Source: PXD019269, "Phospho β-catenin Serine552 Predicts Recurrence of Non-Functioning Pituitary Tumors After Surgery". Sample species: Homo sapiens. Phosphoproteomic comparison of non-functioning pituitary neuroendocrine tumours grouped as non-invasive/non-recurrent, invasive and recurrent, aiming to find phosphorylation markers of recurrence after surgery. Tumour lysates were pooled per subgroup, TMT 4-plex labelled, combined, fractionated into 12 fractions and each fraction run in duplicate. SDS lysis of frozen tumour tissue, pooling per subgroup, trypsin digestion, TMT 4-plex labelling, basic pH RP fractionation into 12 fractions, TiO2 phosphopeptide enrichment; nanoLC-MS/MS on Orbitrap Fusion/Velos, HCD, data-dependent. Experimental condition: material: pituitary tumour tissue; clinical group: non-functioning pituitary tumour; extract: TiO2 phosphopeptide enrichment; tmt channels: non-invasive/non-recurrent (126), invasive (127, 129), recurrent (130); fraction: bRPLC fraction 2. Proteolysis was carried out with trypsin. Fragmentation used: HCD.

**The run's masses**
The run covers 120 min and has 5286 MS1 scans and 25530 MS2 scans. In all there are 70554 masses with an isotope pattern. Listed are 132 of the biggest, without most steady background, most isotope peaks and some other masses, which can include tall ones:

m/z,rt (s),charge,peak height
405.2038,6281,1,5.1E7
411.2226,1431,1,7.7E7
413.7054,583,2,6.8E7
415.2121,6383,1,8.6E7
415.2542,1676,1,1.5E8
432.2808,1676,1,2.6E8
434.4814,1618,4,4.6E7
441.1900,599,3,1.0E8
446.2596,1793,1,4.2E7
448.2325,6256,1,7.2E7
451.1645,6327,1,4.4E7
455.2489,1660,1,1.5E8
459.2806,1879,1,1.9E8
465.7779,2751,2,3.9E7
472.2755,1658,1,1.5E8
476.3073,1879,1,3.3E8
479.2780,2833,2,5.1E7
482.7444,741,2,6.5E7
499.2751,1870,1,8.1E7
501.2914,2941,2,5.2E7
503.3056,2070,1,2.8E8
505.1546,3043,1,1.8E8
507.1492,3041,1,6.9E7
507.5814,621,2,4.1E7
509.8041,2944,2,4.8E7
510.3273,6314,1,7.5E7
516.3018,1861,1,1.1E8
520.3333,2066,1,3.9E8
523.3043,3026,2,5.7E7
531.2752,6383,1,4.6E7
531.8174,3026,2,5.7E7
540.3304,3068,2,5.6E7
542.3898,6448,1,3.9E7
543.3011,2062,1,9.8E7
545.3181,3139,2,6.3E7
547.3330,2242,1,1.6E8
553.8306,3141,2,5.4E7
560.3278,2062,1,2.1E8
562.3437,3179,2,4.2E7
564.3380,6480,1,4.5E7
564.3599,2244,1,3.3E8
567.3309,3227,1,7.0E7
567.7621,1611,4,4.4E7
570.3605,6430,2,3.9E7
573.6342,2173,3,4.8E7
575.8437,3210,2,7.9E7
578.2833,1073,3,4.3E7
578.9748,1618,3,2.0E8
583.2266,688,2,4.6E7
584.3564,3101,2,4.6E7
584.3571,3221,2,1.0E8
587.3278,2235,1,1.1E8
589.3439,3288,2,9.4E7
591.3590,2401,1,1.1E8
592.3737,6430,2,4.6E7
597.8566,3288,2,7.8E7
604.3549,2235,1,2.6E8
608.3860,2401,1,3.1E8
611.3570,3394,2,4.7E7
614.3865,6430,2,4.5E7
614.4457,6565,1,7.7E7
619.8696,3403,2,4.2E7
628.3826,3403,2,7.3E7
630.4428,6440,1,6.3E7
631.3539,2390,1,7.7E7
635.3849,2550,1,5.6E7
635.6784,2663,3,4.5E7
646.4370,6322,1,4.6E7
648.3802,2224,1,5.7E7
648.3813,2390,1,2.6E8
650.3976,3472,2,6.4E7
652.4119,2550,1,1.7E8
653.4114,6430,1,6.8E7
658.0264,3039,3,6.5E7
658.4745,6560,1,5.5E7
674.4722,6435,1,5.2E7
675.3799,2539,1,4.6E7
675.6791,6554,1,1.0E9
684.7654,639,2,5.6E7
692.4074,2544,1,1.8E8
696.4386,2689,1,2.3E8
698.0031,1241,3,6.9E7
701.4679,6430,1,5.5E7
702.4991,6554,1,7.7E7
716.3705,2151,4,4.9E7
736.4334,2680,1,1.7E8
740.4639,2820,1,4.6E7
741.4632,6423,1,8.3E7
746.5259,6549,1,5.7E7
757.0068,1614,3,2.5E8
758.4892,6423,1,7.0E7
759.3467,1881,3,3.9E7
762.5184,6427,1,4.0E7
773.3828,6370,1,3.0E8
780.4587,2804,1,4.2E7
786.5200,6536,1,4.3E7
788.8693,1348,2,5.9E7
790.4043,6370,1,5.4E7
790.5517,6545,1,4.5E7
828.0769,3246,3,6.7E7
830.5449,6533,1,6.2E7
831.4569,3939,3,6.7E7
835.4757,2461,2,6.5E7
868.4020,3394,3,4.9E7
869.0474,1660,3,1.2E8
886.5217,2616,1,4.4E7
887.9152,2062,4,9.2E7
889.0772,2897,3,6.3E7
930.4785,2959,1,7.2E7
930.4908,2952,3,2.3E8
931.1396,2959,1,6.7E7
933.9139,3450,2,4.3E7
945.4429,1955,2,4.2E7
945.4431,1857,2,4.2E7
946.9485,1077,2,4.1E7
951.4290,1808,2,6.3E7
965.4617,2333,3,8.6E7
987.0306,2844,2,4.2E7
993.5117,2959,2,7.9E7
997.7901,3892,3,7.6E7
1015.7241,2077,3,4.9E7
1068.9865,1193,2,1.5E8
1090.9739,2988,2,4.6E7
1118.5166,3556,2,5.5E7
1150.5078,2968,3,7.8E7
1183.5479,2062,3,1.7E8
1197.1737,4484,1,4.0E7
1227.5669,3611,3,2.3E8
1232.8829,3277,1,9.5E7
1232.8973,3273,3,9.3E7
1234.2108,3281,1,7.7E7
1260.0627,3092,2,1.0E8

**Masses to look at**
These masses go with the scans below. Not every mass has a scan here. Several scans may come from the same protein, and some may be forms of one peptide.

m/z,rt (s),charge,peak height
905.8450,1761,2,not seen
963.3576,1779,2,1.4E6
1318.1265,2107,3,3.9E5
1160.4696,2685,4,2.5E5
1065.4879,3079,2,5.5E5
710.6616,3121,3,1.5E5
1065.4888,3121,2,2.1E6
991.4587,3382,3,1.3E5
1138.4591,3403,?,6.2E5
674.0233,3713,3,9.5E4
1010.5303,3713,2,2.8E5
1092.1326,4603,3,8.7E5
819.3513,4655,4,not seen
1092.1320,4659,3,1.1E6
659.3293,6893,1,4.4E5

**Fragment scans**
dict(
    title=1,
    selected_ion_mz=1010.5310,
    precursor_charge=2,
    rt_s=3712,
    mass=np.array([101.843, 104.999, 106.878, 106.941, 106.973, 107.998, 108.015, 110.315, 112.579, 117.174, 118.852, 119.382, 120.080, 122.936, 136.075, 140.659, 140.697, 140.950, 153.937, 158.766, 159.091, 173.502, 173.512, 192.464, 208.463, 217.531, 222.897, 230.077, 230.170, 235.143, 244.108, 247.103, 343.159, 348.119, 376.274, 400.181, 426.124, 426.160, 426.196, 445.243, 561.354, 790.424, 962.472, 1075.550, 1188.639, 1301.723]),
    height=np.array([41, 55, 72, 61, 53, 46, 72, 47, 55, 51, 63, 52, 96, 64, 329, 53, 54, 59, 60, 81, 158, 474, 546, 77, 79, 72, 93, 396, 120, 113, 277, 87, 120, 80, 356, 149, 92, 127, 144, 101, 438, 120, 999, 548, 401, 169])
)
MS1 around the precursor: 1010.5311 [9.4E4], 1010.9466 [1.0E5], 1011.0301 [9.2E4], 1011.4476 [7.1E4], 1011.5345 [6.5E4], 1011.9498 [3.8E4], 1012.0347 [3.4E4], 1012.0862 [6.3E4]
Leading candidate: NDLGVGYLLIGDNDNAK(tmt)
Conf.: 0.99
From: Aspartyl/asparaginyl beta-hydroxylase (ASPH, Q12797)
Peak annotations: 136.075 = imm. Y | 230.077 = b2 | 230.170 = tag ion | 343.159 = b3 | 376.274 = y1 | 400.181 = b4 | 561.354 = y3 | 790.424 = y5 | 962.472 = y7 | 1075.550 = y8 | 1188.639 = y9 | 1301.723 = y10

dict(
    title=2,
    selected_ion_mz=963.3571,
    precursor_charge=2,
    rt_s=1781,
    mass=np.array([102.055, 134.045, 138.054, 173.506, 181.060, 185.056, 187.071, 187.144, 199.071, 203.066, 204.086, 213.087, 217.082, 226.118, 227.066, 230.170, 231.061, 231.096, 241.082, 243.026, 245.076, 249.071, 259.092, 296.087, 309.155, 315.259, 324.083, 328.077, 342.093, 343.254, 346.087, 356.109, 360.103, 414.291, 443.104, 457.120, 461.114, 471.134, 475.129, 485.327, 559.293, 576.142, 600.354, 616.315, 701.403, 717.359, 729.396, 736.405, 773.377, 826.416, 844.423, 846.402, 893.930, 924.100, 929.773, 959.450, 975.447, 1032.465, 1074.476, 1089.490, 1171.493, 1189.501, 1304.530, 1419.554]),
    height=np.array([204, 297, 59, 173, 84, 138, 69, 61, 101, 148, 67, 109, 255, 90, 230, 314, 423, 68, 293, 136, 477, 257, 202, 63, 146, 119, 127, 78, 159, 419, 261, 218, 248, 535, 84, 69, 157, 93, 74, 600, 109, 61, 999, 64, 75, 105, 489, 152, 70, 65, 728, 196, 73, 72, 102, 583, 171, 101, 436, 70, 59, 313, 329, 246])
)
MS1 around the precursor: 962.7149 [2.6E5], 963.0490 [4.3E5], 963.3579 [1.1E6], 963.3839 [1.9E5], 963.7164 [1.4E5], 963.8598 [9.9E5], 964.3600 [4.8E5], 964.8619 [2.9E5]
Leading candidate: (tmt)-LAADEDDDDDDEEDD
Conf.: 0.99
From: Nucleophosmin (NPM1, P06748)
Peak annotations: 102.055 = imm. E | 134.045 = y1 | 187.071 = int AD | 217.082 = int DE-CO | 227.066 = int DE-H2O | 230.170 = tag ion | 231.061 = y2-H2O | 231.096 = int EE-CO | 241.082 = int EE-H2O | 245.076 = int DE | 249.071 = y2 | 259.092 = int EE | 315.259 = a1 | 343.254 = b1 | 346.087 = int DDD | 360.103 = y3-H2O | 414.291 = b2 | 461.114 = int DDDD | 475.129 = int DEDD | 485.327 = b3 | 600.354 = b4 | 701.403 = a5 | 729.396 = b5 | 826.416 = b6-H2O | 844.423 = b6 | 959.450 = b7 | 1074.476 = b8 | 1171.493 = b9-H2O | 1189.501 = b9 | 1304.530 = b10 | 1419.554 = b11

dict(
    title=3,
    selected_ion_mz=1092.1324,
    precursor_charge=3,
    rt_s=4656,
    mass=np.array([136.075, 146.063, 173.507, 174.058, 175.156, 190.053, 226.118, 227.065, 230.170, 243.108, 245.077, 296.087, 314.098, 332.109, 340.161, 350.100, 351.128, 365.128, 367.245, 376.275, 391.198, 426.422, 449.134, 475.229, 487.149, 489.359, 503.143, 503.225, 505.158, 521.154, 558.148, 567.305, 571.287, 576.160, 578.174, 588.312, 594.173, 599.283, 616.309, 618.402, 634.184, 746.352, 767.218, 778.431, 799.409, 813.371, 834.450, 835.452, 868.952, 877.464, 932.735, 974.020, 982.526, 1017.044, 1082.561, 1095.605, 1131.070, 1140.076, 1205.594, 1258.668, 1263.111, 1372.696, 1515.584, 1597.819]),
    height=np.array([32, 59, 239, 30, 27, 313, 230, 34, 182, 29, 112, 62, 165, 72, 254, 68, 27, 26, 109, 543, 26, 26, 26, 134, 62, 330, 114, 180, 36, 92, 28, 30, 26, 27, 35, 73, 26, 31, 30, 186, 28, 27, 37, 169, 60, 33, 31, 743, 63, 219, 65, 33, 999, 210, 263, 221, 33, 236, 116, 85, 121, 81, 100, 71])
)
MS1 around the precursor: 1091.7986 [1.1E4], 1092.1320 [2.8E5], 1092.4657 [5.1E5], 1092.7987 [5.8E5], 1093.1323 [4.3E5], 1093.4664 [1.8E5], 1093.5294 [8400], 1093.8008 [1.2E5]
Leading candidate: (ac)-M(ox)EDSMDMDMS(ph)PLRPQNYLFGC(cam)ELK(tmt)
Conf.: 0.55
Other candidates: (ac)-MEDSM(ox)DMDMS(ph)PLRPQNYLFGC(cam)ELK(tmt), probability 0.45
These differ only in where the modification sits.
From: Nucleophosmin (NPM1, P06748)
Peak annotations for the first candidate: 136.075 = imm. Y | 190.053 = b1 | 226.118 = int PQ | 227.065 = int ED-H2O | 230.170 = tag ion | 243.108 = int QN | 245.077 = int ED | 314.098 = int EDS-H2O | 332.109 = int EDS | 340.161 = int PQN | 365.128 = int FGC(cam) | 367.245 = int PLR | 376.275 = y1 | 391.198 = int NYL | 449.134 = int DSMD | 489.359 = y2 | 503.143 = b4-H2O | 503.225 = int PQNY | 521.154 = b4 | 616.309 = int PQNYL | 618.402 = y3 | 634.184 = b5-H2O | 767.218 = b6 | 778.431 = y4 | 799.409 = y11^2+ | 835.452 = y5 | 868.952 = y12-NH3^2+ | 877.464 = y12^2+ | 974.020 = y14-NH3^2+ | 982.526 = y6 | 1017.044 = y15-H3PO4^2+ | 1082.561 = y16-H3PO4^2+ | 1095.605 = y7 | 1140.076 = y17-H3PO4^2+ | 1205.594 = y18-H3PO4^2+ | 1258.668 = y8 | 1263.111 = y19-H3PO4^2+ | 1597.819 = y11

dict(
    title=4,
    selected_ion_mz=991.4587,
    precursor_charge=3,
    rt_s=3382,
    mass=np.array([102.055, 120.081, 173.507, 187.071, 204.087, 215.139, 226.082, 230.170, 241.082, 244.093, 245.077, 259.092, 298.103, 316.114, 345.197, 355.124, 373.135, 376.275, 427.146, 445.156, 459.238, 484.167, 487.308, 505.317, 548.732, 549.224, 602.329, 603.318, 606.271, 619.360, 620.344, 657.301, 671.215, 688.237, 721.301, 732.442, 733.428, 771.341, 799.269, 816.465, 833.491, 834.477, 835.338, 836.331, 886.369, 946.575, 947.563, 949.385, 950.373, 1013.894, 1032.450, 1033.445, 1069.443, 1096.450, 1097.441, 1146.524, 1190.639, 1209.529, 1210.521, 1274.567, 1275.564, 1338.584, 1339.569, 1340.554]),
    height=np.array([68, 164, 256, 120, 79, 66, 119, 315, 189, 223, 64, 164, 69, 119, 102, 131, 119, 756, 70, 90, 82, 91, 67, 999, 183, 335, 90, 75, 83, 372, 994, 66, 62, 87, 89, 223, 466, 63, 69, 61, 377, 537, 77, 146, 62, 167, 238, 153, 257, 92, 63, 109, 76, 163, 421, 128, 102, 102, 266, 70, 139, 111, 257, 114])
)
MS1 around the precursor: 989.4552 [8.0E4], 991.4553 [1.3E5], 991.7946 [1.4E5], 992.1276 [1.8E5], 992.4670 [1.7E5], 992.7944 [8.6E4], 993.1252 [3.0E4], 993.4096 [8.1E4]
Leading candidate: (tmt)-DNM(ox)NDNFLEGEEENELTLNEK(tmt) via the M+1 peak
Conf.: 0.90
From: Secretogranin-1 (CHGB, P05060)
Peak annotations: 102.055 = imm. E | 120.081 = imm. F | 230.170 = tag ion | 298.103 = int EGE-H2O | 316.114 = int EGE | 345.197 = b1 | 355.124 = int EEN-H2O | 373.135 = int EEN | 376.275 = y1 | 445.156 = int EGEE | 459.238 = b2 | 487.308 = y2-H2O | 505.317 = y2 | 602.329 = y3-NH3 | 606.271 = b3 | 619.360 = y3 | 732.442 = y4 | 771.341 = b5-CH4SO | 816.465 = y5-NH3 | 833.491 = y5 | 835.338 = b5 | 946.575 = y6 | 949.385 = b6 | 1032.450 = b7-CH4SO | 1033.445 = b7-CH4SO iso1 | 1096.450 = b7 | 1209.529 = b8 | 1210.521 = b8 iso1 | 1338.584 = b9

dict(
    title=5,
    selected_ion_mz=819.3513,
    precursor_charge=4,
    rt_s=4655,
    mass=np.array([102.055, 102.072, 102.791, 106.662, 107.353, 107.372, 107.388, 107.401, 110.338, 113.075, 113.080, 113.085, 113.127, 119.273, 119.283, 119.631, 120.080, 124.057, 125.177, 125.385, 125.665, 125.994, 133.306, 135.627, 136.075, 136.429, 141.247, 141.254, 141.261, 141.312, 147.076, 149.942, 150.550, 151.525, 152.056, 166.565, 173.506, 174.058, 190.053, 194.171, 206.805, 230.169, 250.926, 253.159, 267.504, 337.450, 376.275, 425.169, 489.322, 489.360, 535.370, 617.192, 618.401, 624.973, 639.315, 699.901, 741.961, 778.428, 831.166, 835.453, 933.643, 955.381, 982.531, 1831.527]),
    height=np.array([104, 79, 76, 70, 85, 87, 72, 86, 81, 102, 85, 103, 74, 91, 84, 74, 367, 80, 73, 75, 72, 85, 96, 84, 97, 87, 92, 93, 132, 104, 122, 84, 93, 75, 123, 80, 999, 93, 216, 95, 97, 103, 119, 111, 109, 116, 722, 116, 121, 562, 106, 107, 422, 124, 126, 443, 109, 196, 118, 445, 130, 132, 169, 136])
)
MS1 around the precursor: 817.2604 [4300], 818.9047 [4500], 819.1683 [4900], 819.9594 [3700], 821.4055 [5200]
Leading candidate: (ac)-M(ox)EDS(ph)MDMDMSPLRPQNYLFGC(cam)ELK(tmt)
Conf.: 0.35
Other candidates: (ac)-MEDSM(ox)DMDMS(ph)PLRPQNYLFGC(cam)ELK(tmt), probability 0.25; (ac)-MEDS(ph)MDM(ox)DMSPLRPQNYLFGC(cam)ELK(tmt), probability 0.10; (ac)-MEDS(ph)M(ox)DMDMSPLRPQNYLFGC(cam)ELK(tmt), probability 0.10
These differ only in where the modification sits.
From: Nucleophosmin (NPM1, P06748), if the peptide is right
Peak annotations for the first candidate: 102.055 = imm. E | 120.080 = imm. F | 136.075 = imm. Y | 190.053 = b1 | 230.169 = tag ion | 376.275 = y1 | 489.360 = y2 | 618.401 = y3 | 778.428 = y4 | 835.453 = y5

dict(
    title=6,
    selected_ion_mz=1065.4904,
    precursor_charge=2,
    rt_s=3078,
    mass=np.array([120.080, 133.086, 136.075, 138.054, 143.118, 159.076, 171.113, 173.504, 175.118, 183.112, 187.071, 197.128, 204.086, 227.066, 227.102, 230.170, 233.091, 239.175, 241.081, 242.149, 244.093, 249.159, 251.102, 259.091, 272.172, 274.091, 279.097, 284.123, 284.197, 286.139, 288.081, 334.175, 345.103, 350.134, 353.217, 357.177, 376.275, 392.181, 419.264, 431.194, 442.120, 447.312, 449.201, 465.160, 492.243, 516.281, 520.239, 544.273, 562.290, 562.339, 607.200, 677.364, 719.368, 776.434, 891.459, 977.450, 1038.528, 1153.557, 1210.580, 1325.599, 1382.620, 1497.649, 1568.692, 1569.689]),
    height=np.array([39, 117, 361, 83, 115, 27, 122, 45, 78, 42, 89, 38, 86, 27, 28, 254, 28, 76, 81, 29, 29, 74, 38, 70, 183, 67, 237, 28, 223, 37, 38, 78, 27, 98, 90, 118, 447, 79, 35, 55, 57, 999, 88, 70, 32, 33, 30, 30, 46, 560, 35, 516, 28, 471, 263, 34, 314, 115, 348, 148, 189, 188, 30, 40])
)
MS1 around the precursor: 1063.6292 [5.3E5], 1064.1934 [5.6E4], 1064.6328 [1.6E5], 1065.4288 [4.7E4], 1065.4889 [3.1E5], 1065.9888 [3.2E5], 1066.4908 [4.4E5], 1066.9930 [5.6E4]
Leading candidate: LGIYDADGDGDFDVDDAK(tmt)
Conf.: 0.99
From: Aspartyl/asparaginyl beta-hydroxylase (ASPH, Q12797)
Peak annotations: 120.080 = imm. F | 136.075 = imm. Y | 143.118 = a2 | 159.076 = int DA-CO | 171.113 = b2 | 187.071 = int DA | 230.170 = tag ion | 244.093 = int ADG | 251.102 = int YD-CO | 279.097 = int YD | 284.197 = b3 | 288.081 = int DGD | 334.175 = int GIY | 345.103 = int DGDG | 350.134 = int YDA | 376.275 = y1 | 392.181 = int IYD | 447.312 = y2 | 449.201 = int GIYD | 465.160 = int YDAD | 544.273 = b5-H2O | 562.290 = b5 | 562.339 = y3 | 677.364 = y4 | 776.434 = y5 | 891.459 = y6 | 1038.528 = y7 | 1153.557 = y8 | 1210.580 = y9 | 1325.599 = y10 | 1382.620 = y11 | 1497.649 = y12 | 1568.692 = y13 | 1569.689 = y13 iso1

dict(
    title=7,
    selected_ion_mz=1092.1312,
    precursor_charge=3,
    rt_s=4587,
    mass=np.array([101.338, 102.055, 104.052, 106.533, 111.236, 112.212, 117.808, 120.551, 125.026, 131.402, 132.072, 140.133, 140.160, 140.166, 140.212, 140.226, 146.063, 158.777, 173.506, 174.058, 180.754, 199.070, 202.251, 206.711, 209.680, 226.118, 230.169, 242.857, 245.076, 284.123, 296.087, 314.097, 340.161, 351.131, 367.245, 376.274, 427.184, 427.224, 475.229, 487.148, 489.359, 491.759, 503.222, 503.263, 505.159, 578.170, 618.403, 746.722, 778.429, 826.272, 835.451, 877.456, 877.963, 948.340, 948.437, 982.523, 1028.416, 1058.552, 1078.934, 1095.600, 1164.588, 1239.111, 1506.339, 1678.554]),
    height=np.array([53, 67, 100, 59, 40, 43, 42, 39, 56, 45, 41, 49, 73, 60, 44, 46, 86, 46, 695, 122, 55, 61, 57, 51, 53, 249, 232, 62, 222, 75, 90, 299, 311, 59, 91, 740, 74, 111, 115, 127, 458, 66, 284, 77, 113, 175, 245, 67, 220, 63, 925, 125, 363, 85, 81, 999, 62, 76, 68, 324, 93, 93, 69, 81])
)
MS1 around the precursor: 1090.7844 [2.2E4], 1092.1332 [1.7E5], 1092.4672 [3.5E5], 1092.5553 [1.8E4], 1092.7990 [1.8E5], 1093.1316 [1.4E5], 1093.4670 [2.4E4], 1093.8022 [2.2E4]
Leading candidate: (ac)-MEDSMDMDM(ox)S(ph)PLRPQNYLFGC(cam)ELK(tmt)
Conf.: 0.40
Other candidates: (ac)-MEDSMDM(ox)DMS(ph)PLRPQNYLFGC(cam)ELK(tmt), probability 0.30; (ac)-MEDSM(ox)DMDMS(ph)PLRPQNYLFGC(cam)ELK(tmt), probability 0.15
These differ only in where the modification sits.
From: Nucleophosmin (NPM1, P06748)
Peak annotations for the first candidate: 102.055 = imm. E | 104.052 = imm. M | 146.063 = a1 | 174.058 = b1 | 226.118 = int PQ | 230.169 = tag ion | 245.076 = int ED | 340.161 = int PQN | 367.245 = int PLR | 376.274 = y1 | 487.148 = b4-H2O | 489.359 = y2 | 491.759 = y6^2+ | 503.222 = int PQNY | 505.159 = b4 | 618.403 = y3 | 778.429 = y4 | 835.451 = y5 | 877.456 = y12^2+ | 982.523 = y6 | 1095.600 = y7

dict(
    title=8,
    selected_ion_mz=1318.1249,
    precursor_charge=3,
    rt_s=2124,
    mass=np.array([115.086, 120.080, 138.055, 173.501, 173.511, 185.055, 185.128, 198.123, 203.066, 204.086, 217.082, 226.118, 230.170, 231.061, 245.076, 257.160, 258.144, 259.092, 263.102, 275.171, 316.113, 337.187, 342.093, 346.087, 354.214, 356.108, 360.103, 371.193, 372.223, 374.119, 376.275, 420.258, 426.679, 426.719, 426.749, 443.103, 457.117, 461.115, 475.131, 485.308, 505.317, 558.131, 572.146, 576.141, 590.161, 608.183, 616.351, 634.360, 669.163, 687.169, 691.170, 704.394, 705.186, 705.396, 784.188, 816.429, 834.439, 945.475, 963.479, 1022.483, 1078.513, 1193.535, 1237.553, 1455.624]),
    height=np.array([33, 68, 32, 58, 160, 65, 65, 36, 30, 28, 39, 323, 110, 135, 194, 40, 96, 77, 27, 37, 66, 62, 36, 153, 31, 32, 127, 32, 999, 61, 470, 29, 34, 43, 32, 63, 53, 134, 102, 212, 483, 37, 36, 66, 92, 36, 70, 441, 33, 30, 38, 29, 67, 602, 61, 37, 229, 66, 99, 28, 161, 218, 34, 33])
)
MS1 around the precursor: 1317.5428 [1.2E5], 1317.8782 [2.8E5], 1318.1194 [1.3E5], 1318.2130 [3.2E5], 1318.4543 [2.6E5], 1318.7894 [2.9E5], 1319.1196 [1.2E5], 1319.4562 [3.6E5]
Leading candidate: LAADEDDDDDDEEDDDEDDDDDDFDDEEAEEK(tmt)
Conf.: 0.90
From: Nucleophosmin (NPM1, P06748)
Peak annotations: 120.080 = imm. F | 185.128 = b2 | 203.066 = int DD-CO | 217.082 = int DE-CO | 230.170 = tag ion | 231.061 = int DD | 245.076 = int DE | 259.092 = int EE | 263.102 = int DF | 316.113 = int ADE | 342.093 = int DED-H2O | 346.087 = int DDD | 356.108 = int DEE-H2O | 360.103 = int DED | 371.193 = b4 | 374.119 = int DEE | 376.275 = y1 | 461.115 = int DDDD | 475.131 = int DEDD | 505.317 = y2 | 616.351 = y3-H2O | 634.360 = y3 | 705.396 = y4 | 816.429 = y5-H2O | 834.439 = y5 | 945.475 = y6-H2O | 963.479 = y6 | 1078.513 = y7 | 1193.535 = y8 | 1455.624 = y10

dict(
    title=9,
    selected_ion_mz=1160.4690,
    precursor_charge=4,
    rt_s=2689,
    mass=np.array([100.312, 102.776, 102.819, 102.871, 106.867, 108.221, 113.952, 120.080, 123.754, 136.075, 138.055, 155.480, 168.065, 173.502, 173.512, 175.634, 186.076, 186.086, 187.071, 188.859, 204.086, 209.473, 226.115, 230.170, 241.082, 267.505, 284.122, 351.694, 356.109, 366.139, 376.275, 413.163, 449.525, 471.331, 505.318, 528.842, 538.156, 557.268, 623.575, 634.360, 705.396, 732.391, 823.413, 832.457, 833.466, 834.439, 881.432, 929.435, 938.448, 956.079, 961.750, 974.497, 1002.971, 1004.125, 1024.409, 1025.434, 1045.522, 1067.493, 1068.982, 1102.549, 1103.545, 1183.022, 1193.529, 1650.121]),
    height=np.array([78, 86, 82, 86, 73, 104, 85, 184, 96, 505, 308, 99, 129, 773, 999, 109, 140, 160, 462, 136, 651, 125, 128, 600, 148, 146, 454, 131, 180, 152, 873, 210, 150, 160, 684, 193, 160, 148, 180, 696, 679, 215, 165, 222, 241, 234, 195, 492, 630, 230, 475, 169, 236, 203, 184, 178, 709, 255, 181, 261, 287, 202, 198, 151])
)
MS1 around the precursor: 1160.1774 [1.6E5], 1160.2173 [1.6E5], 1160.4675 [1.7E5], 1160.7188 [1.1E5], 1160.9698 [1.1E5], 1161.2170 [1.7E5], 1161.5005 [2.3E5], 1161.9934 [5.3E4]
Leading candidate: (tmt)-VK(tmt)LAADEDDDDDDEEDDDEDDDDDDFDDEEAEEK(tmt) via the M+1 peak
Conf.: 0.90
From: Nucleophosmin (NPM1, P06748)
Peak annotations: 120.080 = imm. F | 230.170 = tag ion | 376.275 = y1 | 471.331 = b5^2+ | 505.318 = y2 | 528.842 = b6^2+ | 634.360 = y3 | 705.396 = y4 | 823.413 = b11^2+ | 834.439 = y5 | 929.435 = b13-H2O^2+ | 938.448 = b13^2+ | 1002.971 = b14^2+ | 1067.493 = b15^2+ | 1193.529 = y8

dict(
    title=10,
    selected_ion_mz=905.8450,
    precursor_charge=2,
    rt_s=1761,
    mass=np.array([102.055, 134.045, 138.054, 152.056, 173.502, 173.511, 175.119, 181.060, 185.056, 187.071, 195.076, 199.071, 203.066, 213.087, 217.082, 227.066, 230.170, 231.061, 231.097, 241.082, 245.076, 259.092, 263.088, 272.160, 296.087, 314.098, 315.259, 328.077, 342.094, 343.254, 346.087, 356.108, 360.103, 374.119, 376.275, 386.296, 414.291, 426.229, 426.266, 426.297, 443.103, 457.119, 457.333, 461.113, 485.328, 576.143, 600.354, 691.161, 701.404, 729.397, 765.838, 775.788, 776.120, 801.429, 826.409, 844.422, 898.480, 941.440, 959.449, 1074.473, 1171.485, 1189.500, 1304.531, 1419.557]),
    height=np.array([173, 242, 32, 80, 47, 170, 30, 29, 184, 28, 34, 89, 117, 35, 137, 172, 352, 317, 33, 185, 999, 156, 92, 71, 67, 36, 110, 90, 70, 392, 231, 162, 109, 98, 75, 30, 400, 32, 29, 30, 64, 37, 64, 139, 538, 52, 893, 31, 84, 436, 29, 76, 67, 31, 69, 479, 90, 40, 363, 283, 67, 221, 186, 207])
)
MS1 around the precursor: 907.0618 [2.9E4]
Relative to scan 2, this peptide measures about 115.02 Da lighter. Shared peaks include that scan's b5, b6, b7, b8, b9, b10, b11 and y1.
Leading candidate: (tmt)-LAADEDDDDDDEED
Conf.: 0.99
From: Nucleophosmin (NPM1, P06748)
Peak annotations: 102.055 = imm. E | 134.045 = y1 | 187.071 = int AD | 203.066 = int DD-CO | 230.170 = tag ion | 231.061 = int DD | 231.097 = int EE-CO | 241.082 = int EE-H2O | 245.076 = y2-H2O | 259.092 = int EE | 263.088 = y2 | 315.259 = a1 | 342.094 = int DED-H2O | 343.254 = b1 | 346.087 = int DDD | 360.103 = int DED | 374.119 = y3-H2O | 386.296 = a2 | 414.291 = b2 | 457.333 = a3 | 461.113 = int DDDD | 485.328 = b3 | 600.354 = b4 | 701.404 = a5 | 729.397 = b5 | 826.409 = b6-H2O | 844.422 = b6 | 941.440 = b7-H2O | 959.449 = b7 | 1074.473 = b8 | 1171.485 = b9-H2O | 1189.500 = b9 | 1304.531 = b10 | 1419.557 = b11

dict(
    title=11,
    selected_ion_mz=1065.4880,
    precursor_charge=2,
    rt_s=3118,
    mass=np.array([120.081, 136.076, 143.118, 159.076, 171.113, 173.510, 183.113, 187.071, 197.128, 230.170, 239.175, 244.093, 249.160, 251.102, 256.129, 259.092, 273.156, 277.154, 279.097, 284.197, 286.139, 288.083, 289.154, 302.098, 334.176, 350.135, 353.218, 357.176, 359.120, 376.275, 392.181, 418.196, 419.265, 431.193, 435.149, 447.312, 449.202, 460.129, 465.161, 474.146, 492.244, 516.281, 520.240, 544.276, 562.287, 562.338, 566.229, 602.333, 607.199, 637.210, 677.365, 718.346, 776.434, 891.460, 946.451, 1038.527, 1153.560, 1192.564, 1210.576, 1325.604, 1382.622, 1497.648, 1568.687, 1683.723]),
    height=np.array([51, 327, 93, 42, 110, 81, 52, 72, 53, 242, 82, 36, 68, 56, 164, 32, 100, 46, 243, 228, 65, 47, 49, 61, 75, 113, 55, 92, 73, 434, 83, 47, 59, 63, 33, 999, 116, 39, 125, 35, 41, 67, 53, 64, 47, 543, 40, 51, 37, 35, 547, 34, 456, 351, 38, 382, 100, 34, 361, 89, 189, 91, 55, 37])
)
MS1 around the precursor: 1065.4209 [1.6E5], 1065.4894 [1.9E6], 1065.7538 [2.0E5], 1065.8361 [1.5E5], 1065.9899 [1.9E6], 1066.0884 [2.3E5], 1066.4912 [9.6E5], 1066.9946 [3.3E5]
Same precursor as scan 6. The peaks in common include scan 6's y6, y7, y8, y9, y10, y11, y12 and y13.
Leading candidate: LGIYDADGDGDFDVDDAK(tmt)
Conf.: 0.99
From: Aspartyl/asparaginyl beta-hydroxylase (ASPH, Q12797)
Peak annotations: 120.081 = imm. F | 136.076 = imm. Y | 143.118 = a2 | 159.076 = int DA-CO | 171.113 = b2 | 187.071 = int DA | 230.170 = tag ion | 244.093 = int ADG | 249.160 = int IY-CO | 251.102 = int YD-CO | 277.154 = int IY | 279.097 = int YD | 284.197 = b3 | 288.083 = int DGD | 302.098 = int DAD | 334.176 = int GIY | 350.135 = int YDA | 359.120 = int DADG | 376.275 = y1 | 392.181 = int IYD | 435.149 = int DGDF | 447.312 = y2 | 449.202 = int GIYD | 465.161 = int YDAD | 544.276 = b5-H2O | 562.287 = b5 | 562.338 = y3 | 677.365 = y4 | 776.434 = y5 | 891.460 = y6 | 1038.527 = y7 | 1153.560 = y8 | 1192.564 = y9-H2O | 1210.576 = y9 | 1325.604 = y10 | 1382.622 = y11 | 1497.648 = y12 | 1568.687 = y13 | 1683.723 = y14

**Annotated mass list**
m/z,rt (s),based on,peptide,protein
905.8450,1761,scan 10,(tmt)-LAADEDDDDDDEED,NPM1
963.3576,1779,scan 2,(tmt)-LAADEDDDDDDEEDD,NPM1
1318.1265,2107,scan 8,LAADEDDDDDDEEDDDEDDDDDDFDDEEAEEK(tmt),NPM1
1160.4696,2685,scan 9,(tmt)-VK(tmt)LAADEDDDDDDEEDDDEDDDDDDFDDEEAEEK(tmt) via the M+1 peak,NPM1
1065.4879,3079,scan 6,LGIYDADGDGDFDVDDAK(tmt),ASPH
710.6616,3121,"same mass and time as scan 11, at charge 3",LGIYDADGDGDFDVDDAK(tmt),ASPH
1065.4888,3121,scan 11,LGIYDADGDGDFDVDDAK(tmt),ASPH
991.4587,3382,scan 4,(tmt)-DNM(ox)NDNFLEGEEENELTLNEK(tmt) via the M+1 peak,CHGB
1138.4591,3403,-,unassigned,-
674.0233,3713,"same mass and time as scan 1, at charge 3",NDLGVGYLLIGDNDNAK(tmt),ASPH
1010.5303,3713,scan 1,NDLGVGYLLIGDNDNAK(tmt),ASPH
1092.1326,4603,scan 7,(ac)-MEDSMDMDM(ox)S(ph)PLRPQNYLFGC(cam)ELK(tmt) (site uncertain),NPM1
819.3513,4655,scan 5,(ac)-M(ox)EDS(ph)MDMDMSPLRPQNYLFGC(cam)ELK(tmt) (only a guess),"NPM1, if the peptide is right"
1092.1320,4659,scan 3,(ac)-M(ox)EDSMDMDMS(ph)PLRPQNYLFGC(cam)ELK(tmt) (site uncertain),NPM1
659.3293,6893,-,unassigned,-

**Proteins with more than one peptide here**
- Scans 1, 6 and 11: 2 peptides of Aspartyl/asparaginyl beta-hydroxylase (ASPH, Q12797). These scans cover residues 87-104 and 458-474 of its 758 residues.
- Scans 2, 3, 7, 8, 9 and 10: 5 peptides of Nucleophosmin (NPM1, P06748). These scans cover residues 1-24 and 156-189 of its 294 residues. Scan 5 may belong here too.